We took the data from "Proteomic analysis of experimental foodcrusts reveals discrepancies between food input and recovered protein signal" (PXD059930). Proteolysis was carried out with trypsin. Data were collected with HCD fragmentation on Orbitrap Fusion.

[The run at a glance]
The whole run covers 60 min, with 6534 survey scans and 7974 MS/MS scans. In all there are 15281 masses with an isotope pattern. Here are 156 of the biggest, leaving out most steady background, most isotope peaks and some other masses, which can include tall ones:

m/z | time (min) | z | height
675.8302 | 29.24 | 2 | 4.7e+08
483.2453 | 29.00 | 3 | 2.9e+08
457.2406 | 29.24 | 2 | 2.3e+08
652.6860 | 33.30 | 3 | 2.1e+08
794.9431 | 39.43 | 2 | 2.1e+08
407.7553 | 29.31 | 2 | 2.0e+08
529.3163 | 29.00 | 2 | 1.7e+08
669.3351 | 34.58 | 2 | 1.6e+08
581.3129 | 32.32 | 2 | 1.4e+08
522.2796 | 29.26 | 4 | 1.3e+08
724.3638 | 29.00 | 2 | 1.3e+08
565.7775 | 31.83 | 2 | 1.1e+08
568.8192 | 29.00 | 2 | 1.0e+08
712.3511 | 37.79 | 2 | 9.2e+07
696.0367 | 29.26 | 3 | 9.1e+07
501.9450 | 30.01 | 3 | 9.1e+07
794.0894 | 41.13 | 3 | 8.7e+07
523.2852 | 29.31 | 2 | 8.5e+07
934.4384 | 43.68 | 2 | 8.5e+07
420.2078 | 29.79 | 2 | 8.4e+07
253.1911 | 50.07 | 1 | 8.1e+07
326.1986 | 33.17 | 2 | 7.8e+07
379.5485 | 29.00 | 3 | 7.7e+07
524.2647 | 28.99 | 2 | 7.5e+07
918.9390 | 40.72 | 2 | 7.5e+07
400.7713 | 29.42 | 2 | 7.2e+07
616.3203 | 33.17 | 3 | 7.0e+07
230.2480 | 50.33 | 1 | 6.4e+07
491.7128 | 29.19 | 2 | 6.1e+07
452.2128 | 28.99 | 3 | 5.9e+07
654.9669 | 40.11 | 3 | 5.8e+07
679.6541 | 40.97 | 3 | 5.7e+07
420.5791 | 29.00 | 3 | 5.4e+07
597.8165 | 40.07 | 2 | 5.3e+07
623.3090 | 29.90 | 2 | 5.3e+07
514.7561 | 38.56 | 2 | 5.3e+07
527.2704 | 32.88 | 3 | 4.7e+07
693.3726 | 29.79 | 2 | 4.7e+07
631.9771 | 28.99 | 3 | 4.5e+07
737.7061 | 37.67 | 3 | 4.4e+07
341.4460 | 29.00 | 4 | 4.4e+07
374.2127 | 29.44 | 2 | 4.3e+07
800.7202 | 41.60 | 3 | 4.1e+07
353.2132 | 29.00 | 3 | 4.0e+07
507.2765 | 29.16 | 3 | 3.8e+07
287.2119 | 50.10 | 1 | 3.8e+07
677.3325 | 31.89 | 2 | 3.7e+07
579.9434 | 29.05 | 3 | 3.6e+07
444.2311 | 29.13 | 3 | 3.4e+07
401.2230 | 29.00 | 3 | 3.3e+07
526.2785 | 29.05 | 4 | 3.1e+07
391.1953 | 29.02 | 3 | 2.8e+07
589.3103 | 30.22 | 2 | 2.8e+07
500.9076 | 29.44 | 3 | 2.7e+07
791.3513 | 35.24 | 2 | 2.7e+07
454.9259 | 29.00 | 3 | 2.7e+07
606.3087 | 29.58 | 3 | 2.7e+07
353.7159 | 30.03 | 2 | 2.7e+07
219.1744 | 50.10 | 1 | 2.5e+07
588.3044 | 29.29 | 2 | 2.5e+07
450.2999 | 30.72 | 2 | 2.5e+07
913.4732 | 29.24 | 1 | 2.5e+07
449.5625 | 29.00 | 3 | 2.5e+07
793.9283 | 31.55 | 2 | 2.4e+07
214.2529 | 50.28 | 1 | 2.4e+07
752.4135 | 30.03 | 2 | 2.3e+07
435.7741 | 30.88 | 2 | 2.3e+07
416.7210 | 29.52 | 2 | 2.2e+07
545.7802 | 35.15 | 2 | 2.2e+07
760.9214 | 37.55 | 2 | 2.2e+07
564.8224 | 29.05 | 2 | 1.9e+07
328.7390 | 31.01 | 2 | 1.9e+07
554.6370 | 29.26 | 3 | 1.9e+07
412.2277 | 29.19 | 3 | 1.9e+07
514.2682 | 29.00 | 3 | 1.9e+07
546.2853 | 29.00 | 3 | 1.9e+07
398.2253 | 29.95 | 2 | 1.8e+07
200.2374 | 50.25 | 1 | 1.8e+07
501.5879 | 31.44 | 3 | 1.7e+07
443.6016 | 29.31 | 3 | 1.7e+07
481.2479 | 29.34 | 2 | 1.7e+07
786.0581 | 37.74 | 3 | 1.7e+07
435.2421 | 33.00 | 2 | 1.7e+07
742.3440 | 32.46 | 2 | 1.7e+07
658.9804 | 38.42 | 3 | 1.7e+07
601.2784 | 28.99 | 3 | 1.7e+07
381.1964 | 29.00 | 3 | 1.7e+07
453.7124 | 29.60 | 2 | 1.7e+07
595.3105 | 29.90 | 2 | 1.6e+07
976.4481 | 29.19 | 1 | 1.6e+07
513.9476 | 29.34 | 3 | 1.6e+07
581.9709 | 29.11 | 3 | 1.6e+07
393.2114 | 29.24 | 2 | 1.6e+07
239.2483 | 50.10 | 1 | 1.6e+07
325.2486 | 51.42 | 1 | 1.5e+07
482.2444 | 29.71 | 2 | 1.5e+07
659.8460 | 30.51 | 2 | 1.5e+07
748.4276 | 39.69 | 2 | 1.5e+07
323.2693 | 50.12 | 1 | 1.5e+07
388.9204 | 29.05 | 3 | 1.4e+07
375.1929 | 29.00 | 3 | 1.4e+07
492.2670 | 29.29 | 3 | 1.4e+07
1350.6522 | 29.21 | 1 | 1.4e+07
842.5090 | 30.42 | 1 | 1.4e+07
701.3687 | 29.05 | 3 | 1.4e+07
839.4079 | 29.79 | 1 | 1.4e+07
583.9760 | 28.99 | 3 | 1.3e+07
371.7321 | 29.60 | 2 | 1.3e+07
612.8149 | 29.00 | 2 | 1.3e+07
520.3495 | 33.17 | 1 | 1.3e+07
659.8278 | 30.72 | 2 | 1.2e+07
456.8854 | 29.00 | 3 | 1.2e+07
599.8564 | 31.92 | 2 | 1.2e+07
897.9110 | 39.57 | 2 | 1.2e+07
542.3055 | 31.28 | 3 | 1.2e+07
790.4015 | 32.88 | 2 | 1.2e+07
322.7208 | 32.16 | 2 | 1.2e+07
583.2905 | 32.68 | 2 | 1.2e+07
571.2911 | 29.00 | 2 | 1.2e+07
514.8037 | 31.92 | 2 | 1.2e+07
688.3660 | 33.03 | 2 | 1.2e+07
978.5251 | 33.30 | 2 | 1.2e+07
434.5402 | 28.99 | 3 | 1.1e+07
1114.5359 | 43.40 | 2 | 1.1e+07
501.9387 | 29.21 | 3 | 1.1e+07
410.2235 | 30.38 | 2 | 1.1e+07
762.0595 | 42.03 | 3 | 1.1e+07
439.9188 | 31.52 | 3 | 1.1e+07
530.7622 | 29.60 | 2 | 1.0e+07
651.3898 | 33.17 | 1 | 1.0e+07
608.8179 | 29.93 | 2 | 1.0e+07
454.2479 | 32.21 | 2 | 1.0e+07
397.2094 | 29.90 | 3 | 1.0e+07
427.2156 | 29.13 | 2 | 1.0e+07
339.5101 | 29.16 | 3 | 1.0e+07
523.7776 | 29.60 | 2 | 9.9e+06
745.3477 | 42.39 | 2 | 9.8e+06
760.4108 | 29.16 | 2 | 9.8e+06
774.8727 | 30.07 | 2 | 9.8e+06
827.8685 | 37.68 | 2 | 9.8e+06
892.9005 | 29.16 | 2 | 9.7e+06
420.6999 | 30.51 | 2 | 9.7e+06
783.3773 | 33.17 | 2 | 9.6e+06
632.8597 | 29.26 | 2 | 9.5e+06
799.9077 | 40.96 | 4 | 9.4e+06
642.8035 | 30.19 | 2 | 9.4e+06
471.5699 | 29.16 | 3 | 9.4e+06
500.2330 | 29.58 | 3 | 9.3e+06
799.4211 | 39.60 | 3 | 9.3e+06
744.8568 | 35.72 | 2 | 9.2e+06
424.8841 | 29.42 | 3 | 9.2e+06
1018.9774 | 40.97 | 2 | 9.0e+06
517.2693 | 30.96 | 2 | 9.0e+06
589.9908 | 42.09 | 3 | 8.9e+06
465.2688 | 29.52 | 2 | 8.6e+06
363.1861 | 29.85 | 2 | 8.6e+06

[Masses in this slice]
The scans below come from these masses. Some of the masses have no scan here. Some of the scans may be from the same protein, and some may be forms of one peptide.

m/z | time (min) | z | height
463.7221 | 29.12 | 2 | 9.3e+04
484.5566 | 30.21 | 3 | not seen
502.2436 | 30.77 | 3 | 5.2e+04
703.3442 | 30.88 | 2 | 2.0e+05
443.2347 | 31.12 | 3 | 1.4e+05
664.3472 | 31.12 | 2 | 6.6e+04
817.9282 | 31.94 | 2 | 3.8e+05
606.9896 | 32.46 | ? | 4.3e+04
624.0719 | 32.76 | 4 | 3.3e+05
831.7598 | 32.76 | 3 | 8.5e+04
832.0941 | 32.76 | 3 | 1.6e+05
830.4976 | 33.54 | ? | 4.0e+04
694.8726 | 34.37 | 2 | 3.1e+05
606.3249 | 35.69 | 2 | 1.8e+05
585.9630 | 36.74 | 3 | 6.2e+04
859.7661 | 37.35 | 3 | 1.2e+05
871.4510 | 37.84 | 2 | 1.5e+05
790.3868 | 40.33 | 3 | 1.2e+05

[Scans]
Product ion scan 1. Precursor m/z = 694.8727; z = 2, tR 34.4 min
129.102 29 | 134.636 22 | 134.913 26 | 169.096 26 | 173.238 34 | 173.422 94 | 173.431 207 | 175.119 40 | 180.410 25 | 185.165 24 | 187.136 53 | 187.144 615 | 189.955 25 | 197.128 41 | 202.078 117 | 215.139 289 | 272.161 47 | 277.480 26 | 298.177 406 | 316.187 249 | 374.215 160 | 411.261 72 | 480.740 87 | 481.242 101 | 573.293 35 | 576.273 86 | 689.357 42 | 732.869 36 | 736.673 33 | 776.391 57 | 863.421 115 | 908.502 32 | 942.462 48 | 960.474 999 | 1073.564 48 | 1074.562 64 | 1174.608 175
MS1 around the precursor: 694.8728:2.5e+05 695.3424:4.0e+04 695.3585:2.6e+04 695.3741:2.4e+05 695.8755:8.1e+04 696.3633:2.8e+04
Possible sequences:
#1 TITLPSSISDQAR (prob. 99%)
Peak assignments:
129.102 29 (none) | 134.636 22 (none) | 134.913 26 (none) | 169.096 26 (none) | 173.238 34 (none) | 173.422 94 (none) | 173.431 207 (none) | 175.119 40 (y1) | 180.410 25 (none) | 185.165 24 (none) | 187.136 53 (none) | 187.144 615 (a2) | 189.955 25 (none) | 197.128 41 (b2-H2O) | 202.078 117 (none) | 215.139 289 (b2) | 272.161 47 (none) | 277.480 26 (none) | 298.177 406 (b3-H2O) | 316.187 249 (b3) | 374.215 160 (y3) | 411.261 72 (b4-H2O) | 480.740 87 (y9²⁺) | 481.242 101 (y9²⁺ isotope) | 573.293 35 (none) | 576.273 86 (y5) | 689.357 42 (y6) | 732.869 36 (none) | 736.673 33 (none) | 776.391 57 (y7) | 863.421 115 (y8) | 908.502 32 (none) | 942.462 48 (y9-H2O) | 960.474 999 (y9) | 1073.564 48 (y10) | 1074.562 64 (y10 isotope) | 1174.608 175 (y11)

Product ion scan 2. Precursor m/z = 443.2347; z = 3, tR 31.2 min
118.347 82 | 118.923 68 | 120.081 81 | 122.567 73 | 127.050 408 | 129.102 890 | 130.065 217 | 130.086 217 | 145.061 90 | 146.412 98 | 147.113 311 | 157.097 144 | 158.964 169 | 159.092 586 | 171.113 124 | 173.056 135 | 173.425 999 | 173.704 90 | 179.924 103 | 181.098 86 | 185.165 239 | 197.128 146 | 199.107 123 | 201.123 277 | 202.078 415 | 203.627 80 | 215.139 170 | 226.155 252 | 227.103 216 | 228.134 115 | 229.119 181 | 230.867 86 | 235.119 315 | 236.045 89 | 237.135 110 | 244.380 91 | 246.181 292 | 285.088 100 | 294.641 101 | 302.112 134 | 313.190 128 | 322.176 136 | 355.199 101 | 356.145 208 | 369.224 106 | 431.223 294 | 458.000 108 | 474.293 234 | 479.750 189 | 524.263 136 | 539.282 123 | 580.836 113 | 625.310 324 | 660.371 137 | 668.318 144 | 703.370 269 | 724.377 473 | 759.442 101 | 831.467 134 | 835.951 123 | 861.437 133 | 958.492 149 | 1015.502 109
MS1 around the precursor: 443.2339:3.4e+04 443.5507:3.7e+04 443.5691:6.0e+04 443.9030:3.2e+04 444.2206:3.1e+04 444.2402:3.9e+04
Possible sequences:
#1 SPKPEEWDIVK (prob. 99%)
Peak assignments:
118.347 82 (none) | 118.923 68 (none) | 120.081 81 (none) | 122.567 73 (none) | 127.050 408 (none) | 129.102 890 (y1-H2O) | 130.065 217 (none) | 130.086 217 (y1-NH3) | 145.061 90 (none) | 146.412 98 (none) | 147.113 311 (y1) | 157.097 144 (b3²⁺) | 158.964 169 (none) | 159.092 586 (imm(W)) | 171.113 124 (none) | 173.056 135 (none) | 173.425 999 (none) | 173.704 90 (none) | 179.924 103 (none) | 181.098 86 (none) | 185.165 239 (none) | 197.128 146 (none) | 199.107 123 (none) | 201.123 277 (none) | 202.078 415 (none) | 203.627 80 (none) | 215.139 170 (none) | 226.155 252 (none) | 227.103 216 (none) | 228.134 115 (none) | 229.119 181 (none) | 230.867 86 (none) | 235.119 315 (none) | 236.045 89 (none) | 237.135 110 (none) | 244.380 91 (none) | 246.181 292 (y2) | 285.088 100 (none) | 294.641 101 (none) | 302.112 134 (none) | 313.190 128 (b3) | 322.176 136 (y5-NH3²⁺) | 355.199 101 (int KPE) | 356.145 208 (int PEE) | 369.224 106 (none) | 431.223 294 (none) | 458.000 108 (none) | 474.293 234 (y4) | 479.750 189 (none) | 524.263 136 (none) | 539.282 123 (b5) | 580.836 113 (none) | 625.310 324 (none) | 660.371 137 (y5) | 668.318 144 (b6) | 703.370 269 (none) | 724.377 473 (none) | 759.442 101 (none) | 831.467 134 (none) | 835.951 123 (none) | 861.437 133 (none) | 958.492 149 (none) | 1015.502 109 (y8)

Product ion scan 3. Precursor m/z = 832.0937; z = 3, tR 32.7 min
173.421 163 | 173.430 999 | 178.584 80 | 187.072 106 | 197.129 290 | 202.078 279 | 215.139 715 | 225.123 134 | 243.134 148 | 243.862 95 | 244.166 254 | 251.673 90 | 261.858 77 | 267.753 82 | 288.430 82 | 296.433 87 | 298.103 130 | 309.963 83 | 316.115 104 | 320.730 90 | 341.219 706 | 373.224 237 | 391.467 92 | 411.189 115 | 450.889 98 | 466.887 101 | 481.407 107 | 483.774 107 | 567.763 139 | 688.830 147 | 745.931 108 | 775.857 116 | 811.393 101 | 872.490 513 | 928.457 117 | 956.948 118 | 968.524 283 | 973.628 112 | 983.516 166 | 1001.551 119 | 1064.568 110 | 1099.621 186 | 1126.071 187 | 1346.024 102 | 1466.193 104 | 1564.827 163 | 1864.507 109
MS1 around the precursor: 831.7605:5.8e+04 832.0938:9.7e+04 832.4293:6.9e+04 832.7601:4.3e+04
Possible sequences:
#1 EIEGEPFKPEHTVQPVFTSPPK isolated at M+1 (prob. 90%)
Peak assignments:
173.421 163 (none) | 173.430 999 (none) | 178.584 80 (none) | 187.072 106 (int EG) | 197.129 290 (int PV) | 202.078 279 (none) | 215.139 715 (a2) | 225.123 134 (b2-H2O) | 243.134 148 (b2) | 243.862 95 (none) | 244.166 254 (y2) | 251.673 90 (none) | 261.858 77 (none) | 267.753 82 (none) | 288.430 82 (none) | 296.433 87 (none) | 298.103 130 (int EGE-H2O) | 309.963 83 (none) | 316.115 104 (int EGE) | 320.730 90 (none) | 341.219 706 (y3) | 373.224 237 (int PFK) | 391.467 92 (none) | 411.189 115 (b4-H2O) | 450.889 98 (none) | 466.887 101 (none) | 481.407 107 (none) | 483.774 107 (none) | 567.763 139 (none) | 688.830 147 (b12-H2O²⁺) | 745.931 108 (none) | 775.857 116 (none) | 811.393 101 (b14²⁺) | 872.490 513 (y8) | 928.457 117 (none) | 956.948 118 (none) | 968.524 283 (y17²⁺) | 973.628 112 (none) | 983.516 166 (y9-NH3) | 1001.551 119 (none) | 1064.568 110 (none) | 1099.621 186 (y10) | 1126.071 187 (y20²⁺) | 1346.024 102 (none) | 1466.193 104 (none) | 1564.827 163 (none) | 1864.507 109 (none)

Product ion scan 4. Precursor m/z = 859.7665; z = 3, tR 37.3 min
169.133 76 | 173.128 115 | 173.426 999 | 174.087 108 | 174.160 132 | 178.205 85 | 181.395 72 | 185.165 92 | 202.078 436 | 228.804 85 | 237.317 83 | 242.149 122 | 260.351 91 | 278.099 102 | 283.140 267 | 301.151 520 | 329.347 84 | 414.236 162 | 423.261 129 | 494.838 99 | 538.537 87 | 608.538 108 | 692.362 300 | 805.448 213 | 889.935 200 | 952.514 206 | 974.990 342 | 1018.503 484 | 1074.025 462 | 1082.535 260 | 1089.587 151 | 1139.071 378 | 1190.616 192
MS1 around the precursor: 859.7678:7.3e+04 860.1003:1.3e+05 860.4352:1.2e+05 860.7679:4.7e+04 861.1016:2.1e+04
Possible sequences:
#1 NSVLQSGLSDEEKTHFLGPDYLK (prob. 99%)
Peak assignments:
169.133 76 (none) | 173.128 115 (none) | 173.426 999 (none) | 174.087 108 (a2) | 174.160 132 (none) | 178.205 85 (none) | 181.395 72 (none) | 185.165 92 (none) | 202.078 436 (none) | 228.804 85 (none) | 237.317 83 (none) | 242.149 122 (int LQ) | 260.351 91 (none) | 278.099 102 (none) | 283.140 267 (b3-H2O) | 301.151 520 (b3) | 329.347 84 (none) | 414.236 162 (b4) | 423.261 129 (y3) | 494.838 99 (none) | 538.537 87 (none) | 608.538 108 (none) | 692.362 300 (y6) | 805.448 213 (y7) | 889.935 200 (y15²⁺) | 952.514 206 (y8) | 974.990 342 (y17²⁺) | 1018.503 484 (y18²⁺) | 1074.025 462 (y19-NH3²⁺) | 1082.535 260 (y19²⁺) | 1089.587 151 (none) | 1139.071 378 (y20²⁺) | 1190.616 192 (y10)

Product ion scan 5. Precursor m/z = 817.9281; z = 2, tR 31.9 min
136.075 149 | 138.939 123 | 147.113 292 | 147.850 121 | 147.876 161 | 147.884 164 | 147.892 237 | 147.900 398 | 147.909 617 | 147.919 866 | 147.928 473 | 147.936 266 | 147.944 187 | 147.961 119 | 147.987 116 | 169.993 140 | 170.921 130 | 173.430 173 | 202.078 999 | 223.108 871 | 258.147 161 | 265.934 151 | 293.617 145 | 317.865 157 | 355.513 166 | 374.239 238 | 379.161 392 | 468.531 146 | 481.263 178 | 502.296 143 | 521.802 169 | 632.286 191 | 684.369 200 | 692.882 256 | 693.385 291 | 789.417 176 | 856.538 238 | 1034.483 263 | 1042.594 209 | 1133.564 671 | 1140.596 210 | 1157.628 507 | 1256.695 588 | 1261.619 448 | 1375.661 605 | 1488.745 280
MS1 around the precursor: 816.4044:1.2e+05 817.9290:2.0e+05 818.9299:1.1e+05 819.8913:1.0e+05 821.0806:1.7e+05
Possible sequences:
#1 SYQVDADRVVQNIK (prob. 99%)
Peak assignments:
136.075 149 (imm(Y)) | 138.939 123 (none) | 147.113 292 (y1) | 147.850 121 (none) | 147.876 161 (none) | 147.884 164 (none) | 147.892 237 (none) | 147.900 398 (none) | 147.909 617 (none) | 147.919 866 (none) | 147.928 473 (none) | 147.936 266 (none) | 147.944 187 (none) | 147.961 119 (none) | 147.987 116 (none) | 169.993 140 (none) | 170.921 130 (none) | 173.430 173 (none) | 202.078 999 (none) | 223.108 871 (a2) | 258.147 161 (none) | 265.934 151 (none) | 293.617 145 (none) | 317.865 157 (none) | 355.513 166 (none) | 374.239 238 (y3) | 379.161 392 (b3) | 468.531 146 (none) | 481.263 178 (none) | 502.296 143 (y4) | 521.802 169 (y9²⁺) | 632.286 191 (none) | 684.369 200 (y12-NH3²⁺) | 692.882 256 (y12²⁺) | 693.385 291 (y12²⁺ isotope) | 789.417 176 (none) | 856.538 238 (y7) | 1034.483 263 (b9) | 1042.594 209 (y9) | 1133.564 671 (b10) | 1140.596 210 (y10-NH3) | 1157.628 507 (y10) | 1256.695 588 (y11) | 1261.619 448 (b11) | 1375.661 605 (b12) | 1488.745 280 (b13)

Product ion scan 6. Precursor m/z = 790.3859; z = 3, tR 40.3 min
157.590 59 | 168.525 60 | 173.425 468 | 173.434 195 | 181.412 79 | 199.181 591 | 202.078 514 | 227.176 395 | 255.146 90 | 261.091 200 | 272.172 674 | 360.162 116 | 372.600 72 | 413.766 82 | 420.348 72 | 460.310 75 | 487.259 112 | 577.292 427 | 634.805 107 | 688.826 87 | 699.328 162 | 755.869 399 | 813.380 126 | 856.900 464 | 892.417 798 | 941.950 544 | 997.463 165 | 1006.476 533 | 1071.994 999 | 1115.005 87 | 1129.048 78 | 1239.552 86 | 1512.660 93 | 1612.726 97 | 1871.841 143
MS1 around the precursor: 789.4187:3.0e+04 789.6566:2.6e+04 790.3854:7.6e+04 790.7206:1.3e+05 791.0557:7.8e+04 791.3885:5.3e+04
Possible sequences:
#1 IIMEVASDLEDARYQYAEPR (prob. 99%)
Peak assignments:
157.590 59 (none) | 168.525 60 (none) | 173.425 468 (none) | 173.434 195 (none) | 181.412 79 (none) | 199.181 591 (a2) | 202.078 514 (none) | 227.176 395 (b2) | 255.146 90 (y2-NH3) | 261.091 200 (int ME) | 272.172 674 (y2) | 360.162 116 (int MEV) | 372.600 72 (none) | 413.766 82 (none) | 420.348 72 (none) | 460.310 75 (none) | 487.259 112 (b4) | 577.292 427 (y9²⁺) | 634.805 107 (y10²⁺) | 688.826 87 (none) | 699.328 162 (y11²⁺) | 755.869 399 (y12²⁺) | 813.380 126 (y13²⁺) | 856.900 464 (y14²⁺) | 892.417 798 (y15²⁺) | 941.950 544 (y16²⁺) | 997.463 165 (y17-H2O²⁺) | 1006.476 533 (y17²⁺) | 1071.994 999 (y18²⁺) | 1115.005 87 (none) | 1129.048 78 (none) | 1239.552 86 (none) | 1512.660 93 (none) | 1612.726 97 (none) | 1871.841 143 (none)

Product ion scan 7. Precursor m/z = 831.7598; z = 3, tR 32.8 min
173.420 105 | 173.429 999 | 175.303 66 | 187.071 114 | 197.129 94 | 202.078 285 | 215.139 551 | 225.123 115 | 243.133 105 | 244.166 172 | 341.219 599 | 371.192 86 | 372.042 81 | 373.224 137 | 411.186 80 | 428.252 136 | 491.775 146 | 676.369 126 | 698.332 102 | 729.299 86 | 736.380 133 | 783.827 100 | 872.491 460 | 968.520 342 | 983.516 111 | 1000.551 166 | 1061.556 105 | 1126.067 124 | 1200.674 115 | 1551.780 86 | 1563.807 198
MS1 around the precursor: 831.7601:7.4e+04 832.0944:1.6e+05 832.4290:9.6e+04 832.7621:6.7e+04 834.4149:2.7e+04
Possible sequences:
#1 EIEGEPFKPEHTVQPVFTSPPK (prob. 99%)
Peak assignments:
173.420 105 (none) | 173.429 999 (none) | 175.303 66 (none) | 187.071 114 (int EG) | 197.129 94 (int PV) | 202.078 285 (none) | 215.139 551 (a2) | 225.123 115 (b2-H2O) | 243.133 105 (b2) | 244.166 172 (y2) | 341.219 599 (y3) | 371.192 86 (none) | 372.042 81 (none) | 373.224 137 (int PFK) | 411.186 80 (b4-H2O) | 428.252 136 (y4) | 491.775 146 (y9-H2O²⁺) | 676.369 126 (y6) | 698.332 102 (none) | 729.299 86 (none) | 736.380 133 (int PFKPEH) | 783.827 100 (none) | 872.491 460 (y8) | 968.520 342 (y17²⁺) | 983.516 111 (y9-NH3) | 1000.551 166 (y9) | 1061.556 105 (y19²⁺) | 1126.067 124 (y20²⁺) | 1200.674 115 (y11) | 1551.780 86 (none) | 1563.807 198 (y14)

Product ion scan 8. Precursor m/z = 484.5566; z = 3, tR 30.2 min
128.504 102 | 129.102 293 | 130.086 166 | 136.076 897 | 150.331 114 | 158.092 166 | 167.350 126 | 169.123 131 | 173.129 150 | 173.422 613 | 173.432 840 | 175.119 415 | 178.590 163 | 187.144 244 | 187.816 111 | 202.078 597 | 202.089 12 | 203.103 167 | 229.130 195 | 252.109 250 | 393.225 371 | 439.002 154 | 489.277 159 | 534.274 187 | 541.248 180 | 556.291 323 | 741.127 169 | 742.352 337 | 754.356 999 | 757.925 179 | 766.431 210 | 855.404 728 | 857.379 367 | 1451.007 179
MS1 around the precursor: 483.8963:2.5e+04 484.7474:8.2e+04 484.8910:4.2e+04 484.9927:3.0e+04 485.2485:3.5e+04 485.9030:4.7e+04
Possible sequences:
#1 TENHIDGEYFAR (prob. 90%)
Peak assignments:
128.504 102 (none) | 129.102 293 (none) | 130.086 166 (none) | 136.076 897 (imm(Y)) | 150.331 114 (none) | 158.092 166 (y1-NH3) | 167.350 126 (none) | 169.123 131 (none) | 173.129 150 (none) | 173.422 613 (none) | 173.432 840 (none) | 175.119 415 (y1) | 178.590 163 (none) | 187.144 244 (none) | 187.816 111 (none) | 202.078 597 (none) | 202.089 12 (none) | 203.103 167 (a2) | 229.130 195 (y2-NH3) | 252.109 250 (none) | 393.225 371 (y3) | 439.002 154 (none) | 489.277 159 (none) | 534.274 187 (none) | 541.248 180 (none) | 556.291 323 (y4) | 741.127 169 (none) | 742.352 337 (y6) | 754.356 999 (none) | 757.925 179 (none) | 766.431 210 (none) | 855.404 728 (none) | 857.379 367 (y7) | 1451.007 179 (none)

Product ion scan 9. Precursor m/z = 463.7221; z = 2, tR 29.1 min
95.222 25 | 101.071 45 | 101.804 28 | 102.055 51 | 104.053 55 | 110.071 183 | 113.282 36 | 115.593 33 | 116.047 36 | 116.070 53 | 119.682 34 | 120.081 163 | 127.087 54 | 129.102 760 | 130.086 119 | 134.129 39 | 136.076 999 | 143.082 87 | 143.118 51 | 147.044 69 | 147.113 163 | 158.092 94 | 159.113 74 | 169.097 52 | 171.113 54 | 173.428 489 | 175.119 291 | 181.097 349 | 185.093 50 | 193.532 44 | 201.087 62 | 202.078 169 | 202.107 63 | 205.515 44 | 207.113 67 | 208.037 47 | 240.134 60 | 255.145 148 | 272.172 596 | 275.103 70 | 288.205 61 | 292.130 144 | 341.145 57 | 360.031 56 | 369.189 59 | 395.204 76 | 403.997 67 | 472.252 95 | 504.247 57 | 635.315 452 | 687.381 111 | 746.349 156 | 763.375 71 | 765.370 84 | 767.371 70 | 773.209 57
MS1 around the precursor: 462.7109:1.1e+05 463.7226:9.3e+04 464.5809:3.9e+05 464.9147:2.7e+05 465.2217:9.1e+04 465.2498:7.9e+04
Possible sequences:
#1 YQYAEPR (prob. 98%)
Peak assignments:
95.222 25 (none) | 101.071 45 (imm(Q)) | 101.804 28 (none) | 102.055 51 (imm(E)) | 104.053 55 (none) | 110.071 183 (none) | 113.282 36 (none) | 115.593 33 (none) | 116.047 36 (none) | 116.070 53 (none) | 119.682 34 (none) | 120.081 163 (none) | 127.087 54 (none) | 129.102 760 (none) | 130.086 119 (none) | 134.129 39 (none) | 136.076 999 (imm(Y)) | 143.082 87 (none) | 143.118 51 (none) | 147.044 69 (none) | 147.113 163 (none) | 158.092 94 (y1-NH3) | 159.113 74 (none) | 169.097 52 (none) | 171.113 54 (none) | 173.428 489 (none) | 175.119 291 (y1) | 181.097 349 (none) | 185.093 50 (none) | 193.532 44 (none) | 201.087 62 (int AE) | 202.078 169 (none) | 202.107 63 (none) | 205.515 44 (none) | 207.113 67 (none) | 208.037 47 (none) | 240.134 60 (none) | 255.145 148 (y2-NH3) | 272.172 596 (y2) | 275.103 70 (b2-NH3) | 288.205 61 (none) | 292.130 144 (b2) | 341.145 57 (none) | 360.031 56 (none) | 369.189 59 (none) | 395.204 76 (none) | 403.997 67 (none) | 472.252 95 (y4) | 504.247 57 (none) | 635.315 452 (y5) | 687.381 111 (none) | 746.349 156 (y6-NH3) | 763.375 71 (y6) | 765.370 84 (none) | 767.371 70 (none) | 773.209 57 (none)

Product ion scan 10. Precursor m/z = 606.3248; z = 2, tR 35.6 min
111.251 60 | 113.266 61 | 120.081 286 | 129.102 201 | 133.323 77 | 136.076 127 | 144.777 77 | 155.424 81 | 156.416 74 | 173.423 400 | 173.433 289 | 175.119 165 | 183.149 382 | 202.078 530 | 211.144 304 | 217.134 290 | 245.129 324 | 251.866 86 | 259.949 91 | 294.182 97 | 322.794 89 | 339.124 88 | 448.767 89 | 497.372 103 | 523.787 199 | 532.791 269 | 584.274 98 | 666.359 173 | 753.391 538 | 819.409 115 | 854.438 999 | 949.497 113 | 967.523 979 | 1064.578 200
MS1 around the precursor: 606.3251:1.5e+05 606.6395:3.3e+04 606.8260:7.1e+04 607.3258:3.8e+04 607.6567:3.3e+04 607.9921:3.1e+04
Possible sequences:
#1 FPLTSSQYLR (prob. 99%)
Peak assignments:
111.251 60 (none) | 113.266 61 (none) | 120.081 286 (imm(F)) | 129.102 201 (none) | 133.323 77 (none) | 136.076 127 (imm(Y)) | 144.777 77 (none) | 155.424 81 (none) | 156.416 74 (none) | 173.423 400 (none) | 173.433 289 (none) | 175.119 165 (y1) | 183.149 382 (int PL-CO) | 202.078 530 (none) | 211.144 304 (int PL) | 217.134 290 (a2) | 245.129 324 (b2) | 251.866 86 (none) | 259.949 91 (none) | 294.182 97 (none) | 322.794 89 (none) | 339.124 88 (none) | 448.767 89 (none) | 497.372 103 (none) | 523.787 199 (y9-H2O²⁺) | 532.791 269 (y9²⁺) | 584.274 98 (none) | 666.359 173 (y5) | 753.391 538 (y6) | 819.409 115 (none) | 854.438 999 (y7) | 949.497 113 (none) | 967.523 979 (y8) | 1064.578 200 (y9)

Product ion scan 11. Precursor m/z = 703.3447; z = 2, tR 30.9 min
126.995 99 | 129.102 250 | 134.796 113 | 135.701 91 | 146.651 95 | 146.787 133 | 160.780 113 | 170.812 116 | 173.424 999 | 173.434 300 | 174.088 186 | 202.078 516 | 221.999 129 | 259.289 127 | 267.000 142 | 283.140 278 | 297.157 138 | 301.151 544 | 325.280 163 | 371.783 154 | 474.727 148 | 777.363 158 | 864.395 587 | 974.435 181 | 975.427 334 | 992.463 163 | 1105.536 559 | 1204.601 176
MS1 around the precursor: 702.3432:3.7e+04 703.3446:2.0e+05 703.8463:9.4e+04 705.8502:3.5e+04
Possible sequences:
#1 NSVLQSGLSDEEK (prob. 90%)
Peak assignments:
126.995 99 (none) | 129.102 250 (y1-H2O) | 134.796 113 (none) | 135.701 91 (none) | 146.651 95 (none) | 146.787 133 (none) | 160.780 113 (none) | 170.812 116 (none) | 173.424 999 (none) | 173.434 300 (none) | 174.088 186 (a2) | 202.078 516 (none) | 221.999 129 (none) | 259.289 127 (none) | 267.000 142 (none) | 283.140 278 (b3-H2O) | 297.157 138 (none) | 301.151 544 (b3) | 325.280 163 (none) | 371.783 154 (none) | 474.727 148 (none) | 777.363 158 (y7) | 864.395 587 (y8) | 974.435 181 (y9-H2O) | 975.427 334 (y9-NH3) | 992.463 163 (y9) | 1105.536 559 (y10) | 1204.601 176 (y11)

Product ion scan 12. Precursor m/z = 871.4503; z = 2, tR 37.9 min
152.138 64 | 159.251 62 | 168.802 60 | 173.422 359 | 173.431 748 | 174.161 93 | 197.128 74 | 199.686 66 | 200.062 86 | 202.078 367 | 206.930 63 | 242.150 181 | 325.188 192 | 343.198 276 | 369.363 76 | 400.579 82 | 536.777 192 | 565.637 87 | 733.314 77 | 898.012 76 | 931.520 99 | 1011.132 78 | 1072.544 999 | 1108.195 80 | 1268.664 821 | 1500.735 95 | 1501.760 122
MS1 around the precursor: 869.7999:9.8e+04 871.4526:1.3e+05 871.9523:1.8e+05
Possible sequences:
#1 IQTMPVPGPGESPLYR (prob. 90%)
Peak assignments:
152.138 64 (none) | 159.251 62 (none) | 168.802 60 (none) | 173.422 359 (none) | 173.431 748 (none) | 174.161 93 (none) | 197.128 74 (int PV) | 199.686 66 (none) | 200.062 86 (none) | 202.078 367 (none) | 206.930 63 (none) | 242.150 181 (b2) | 325.188 192 (b3-H2O) | 343.198 276 (b3) | 369.363 76 (none) | 400.579 82 (none) | 536.777 192 (y10²⁺) | 565.637 87 (none) | 733.314 77 (none) | 898.012 76 (none) | 931.520 99 (none) | 1011.132 78 (none) | 1072.544 999 (y10) | 1108.195 80 (none) | 1268.664 821 (y12) | 1500.735 95 (none) | 1501.760 122 (none)

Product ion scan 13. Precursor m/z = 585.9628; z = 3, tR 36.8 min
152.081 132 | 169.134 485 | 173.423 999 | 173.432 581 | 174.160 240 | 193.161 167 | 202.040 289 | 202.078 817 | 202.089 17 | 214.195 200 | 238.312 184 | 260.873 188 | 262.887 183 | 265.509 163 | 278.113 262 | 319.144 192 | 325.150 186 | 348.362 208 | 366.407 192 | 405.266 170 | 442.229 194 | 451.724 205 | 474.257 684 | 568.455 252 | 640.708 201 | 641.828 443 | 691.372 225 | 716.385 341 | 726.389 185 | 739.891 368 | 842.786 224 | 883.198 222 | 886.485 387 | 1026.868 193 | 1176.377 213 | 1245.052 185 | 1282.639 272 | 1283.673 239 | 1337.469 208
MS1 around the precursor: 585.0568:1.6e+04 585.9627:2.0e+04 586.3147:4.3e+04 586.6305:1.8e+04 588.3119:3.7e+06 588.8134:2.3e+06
Possible sequences:
#1 YNPVGASELRDLYMK (prob. 60%)
#2 none of these (prob. 40%)
Peak assignments:
152.081 132 (none) | 169.134 485 (none) | 173.423 999 (none) | 173.432 581 (none) | 174.160 240 (none) | 193.161 167 (none) | 202.040 289 (none) | 202.078 817 (none) | 202.089 17 (none) | 214.195 200 (none) | 238.312 184 (none) | 260.873 188 (none) | 262.887 183 (none) | 265.509 163 (none) | 278.113 262 (b2) | 319.144 192 (none) | 325.150 186 (none) | 348.362 208 (none) | 366.407 192 (none) | 405.266 170 (none) | 442.229 194 (none) | 451.724 205 (none) | 474.257 684 (none) | 568.455 252 (none) | 640.708 201 (none) | 641.828 443 (y11²⁺) | 691.372 225 (y12²⁺) | 716.385 341 (none) | 726.389 185 (none) | 739.891 368 (y13²⁺) | 842.786 224 (none) | 883.198 222 (none) | 886.485 387 (none) | 1026.868 193 (none) | 1176.377 213 (none) | 1245.052 185 (none) | 1282.639 272 (y11) | 1283.673 239 (none) | 1337.469 208 (none)

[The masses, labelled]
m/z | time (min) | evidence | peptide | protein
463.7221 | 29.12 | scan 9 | YQYAEPR | ampd1
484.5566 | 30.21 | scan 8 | TENHIDGEYFAR | ampd1 (or a close relative)
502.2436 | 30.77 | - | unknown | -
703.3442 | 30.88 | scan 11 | NSVLQSGLSDEEK | ampd1
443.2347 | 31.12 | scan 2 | SPKPEEWDIVK | ampd1
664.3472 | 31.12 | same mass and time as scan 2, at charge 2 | SPKPEEWDIVK | ampd1
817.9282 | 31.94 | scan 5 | SYQVDADRVVQNIK | ampd1
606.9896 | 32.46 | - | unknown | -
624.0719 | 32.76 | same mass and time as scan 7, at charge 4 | EIEGEPFKPEHTVQPVFTSPPK | ampd1
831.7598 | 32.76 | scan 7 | EIEGEPFKPEHTVQPVFTSPPK | ampd1
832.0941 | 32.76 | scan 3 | EIEGEPFKPEHTVQPVFTSPPK isolated at M+1 | ampd1
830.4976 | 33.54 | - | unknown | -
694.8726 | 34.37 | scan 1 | TITLPSSISDQAR | ampd1
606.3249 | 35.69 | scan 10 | FPLTSSQYLR | ampd1
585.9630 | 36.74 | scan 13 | YNPVGASELRDLYMK (uncertain) | ampd1, if the peptide is right
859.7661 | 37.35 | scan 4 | NSVLQSGLSDEEKTHFLGPDYLK | ampd1
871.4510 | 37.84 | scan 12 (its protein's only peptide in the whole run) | IQTMPVPGPGESPLYR | MCAT (rests on one peptide)
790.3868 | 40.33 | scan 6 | IIMEVASDLEDARYQYAEPR | ampd1

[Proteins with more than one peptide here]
- Scans 1, 2, 3, 4, 5, 6, 7, 8, 9, 10 and 11: 10 peptides of AMP deaminase (ampd1, B5DFU7, Salmo salar). These scans cover residues 74-86, 151-182, 316-329, 388-419, 521-531 and 679-701 of its 740 residues. 1 of the peptides could also come from a close relative. Scan 13 may belong here too.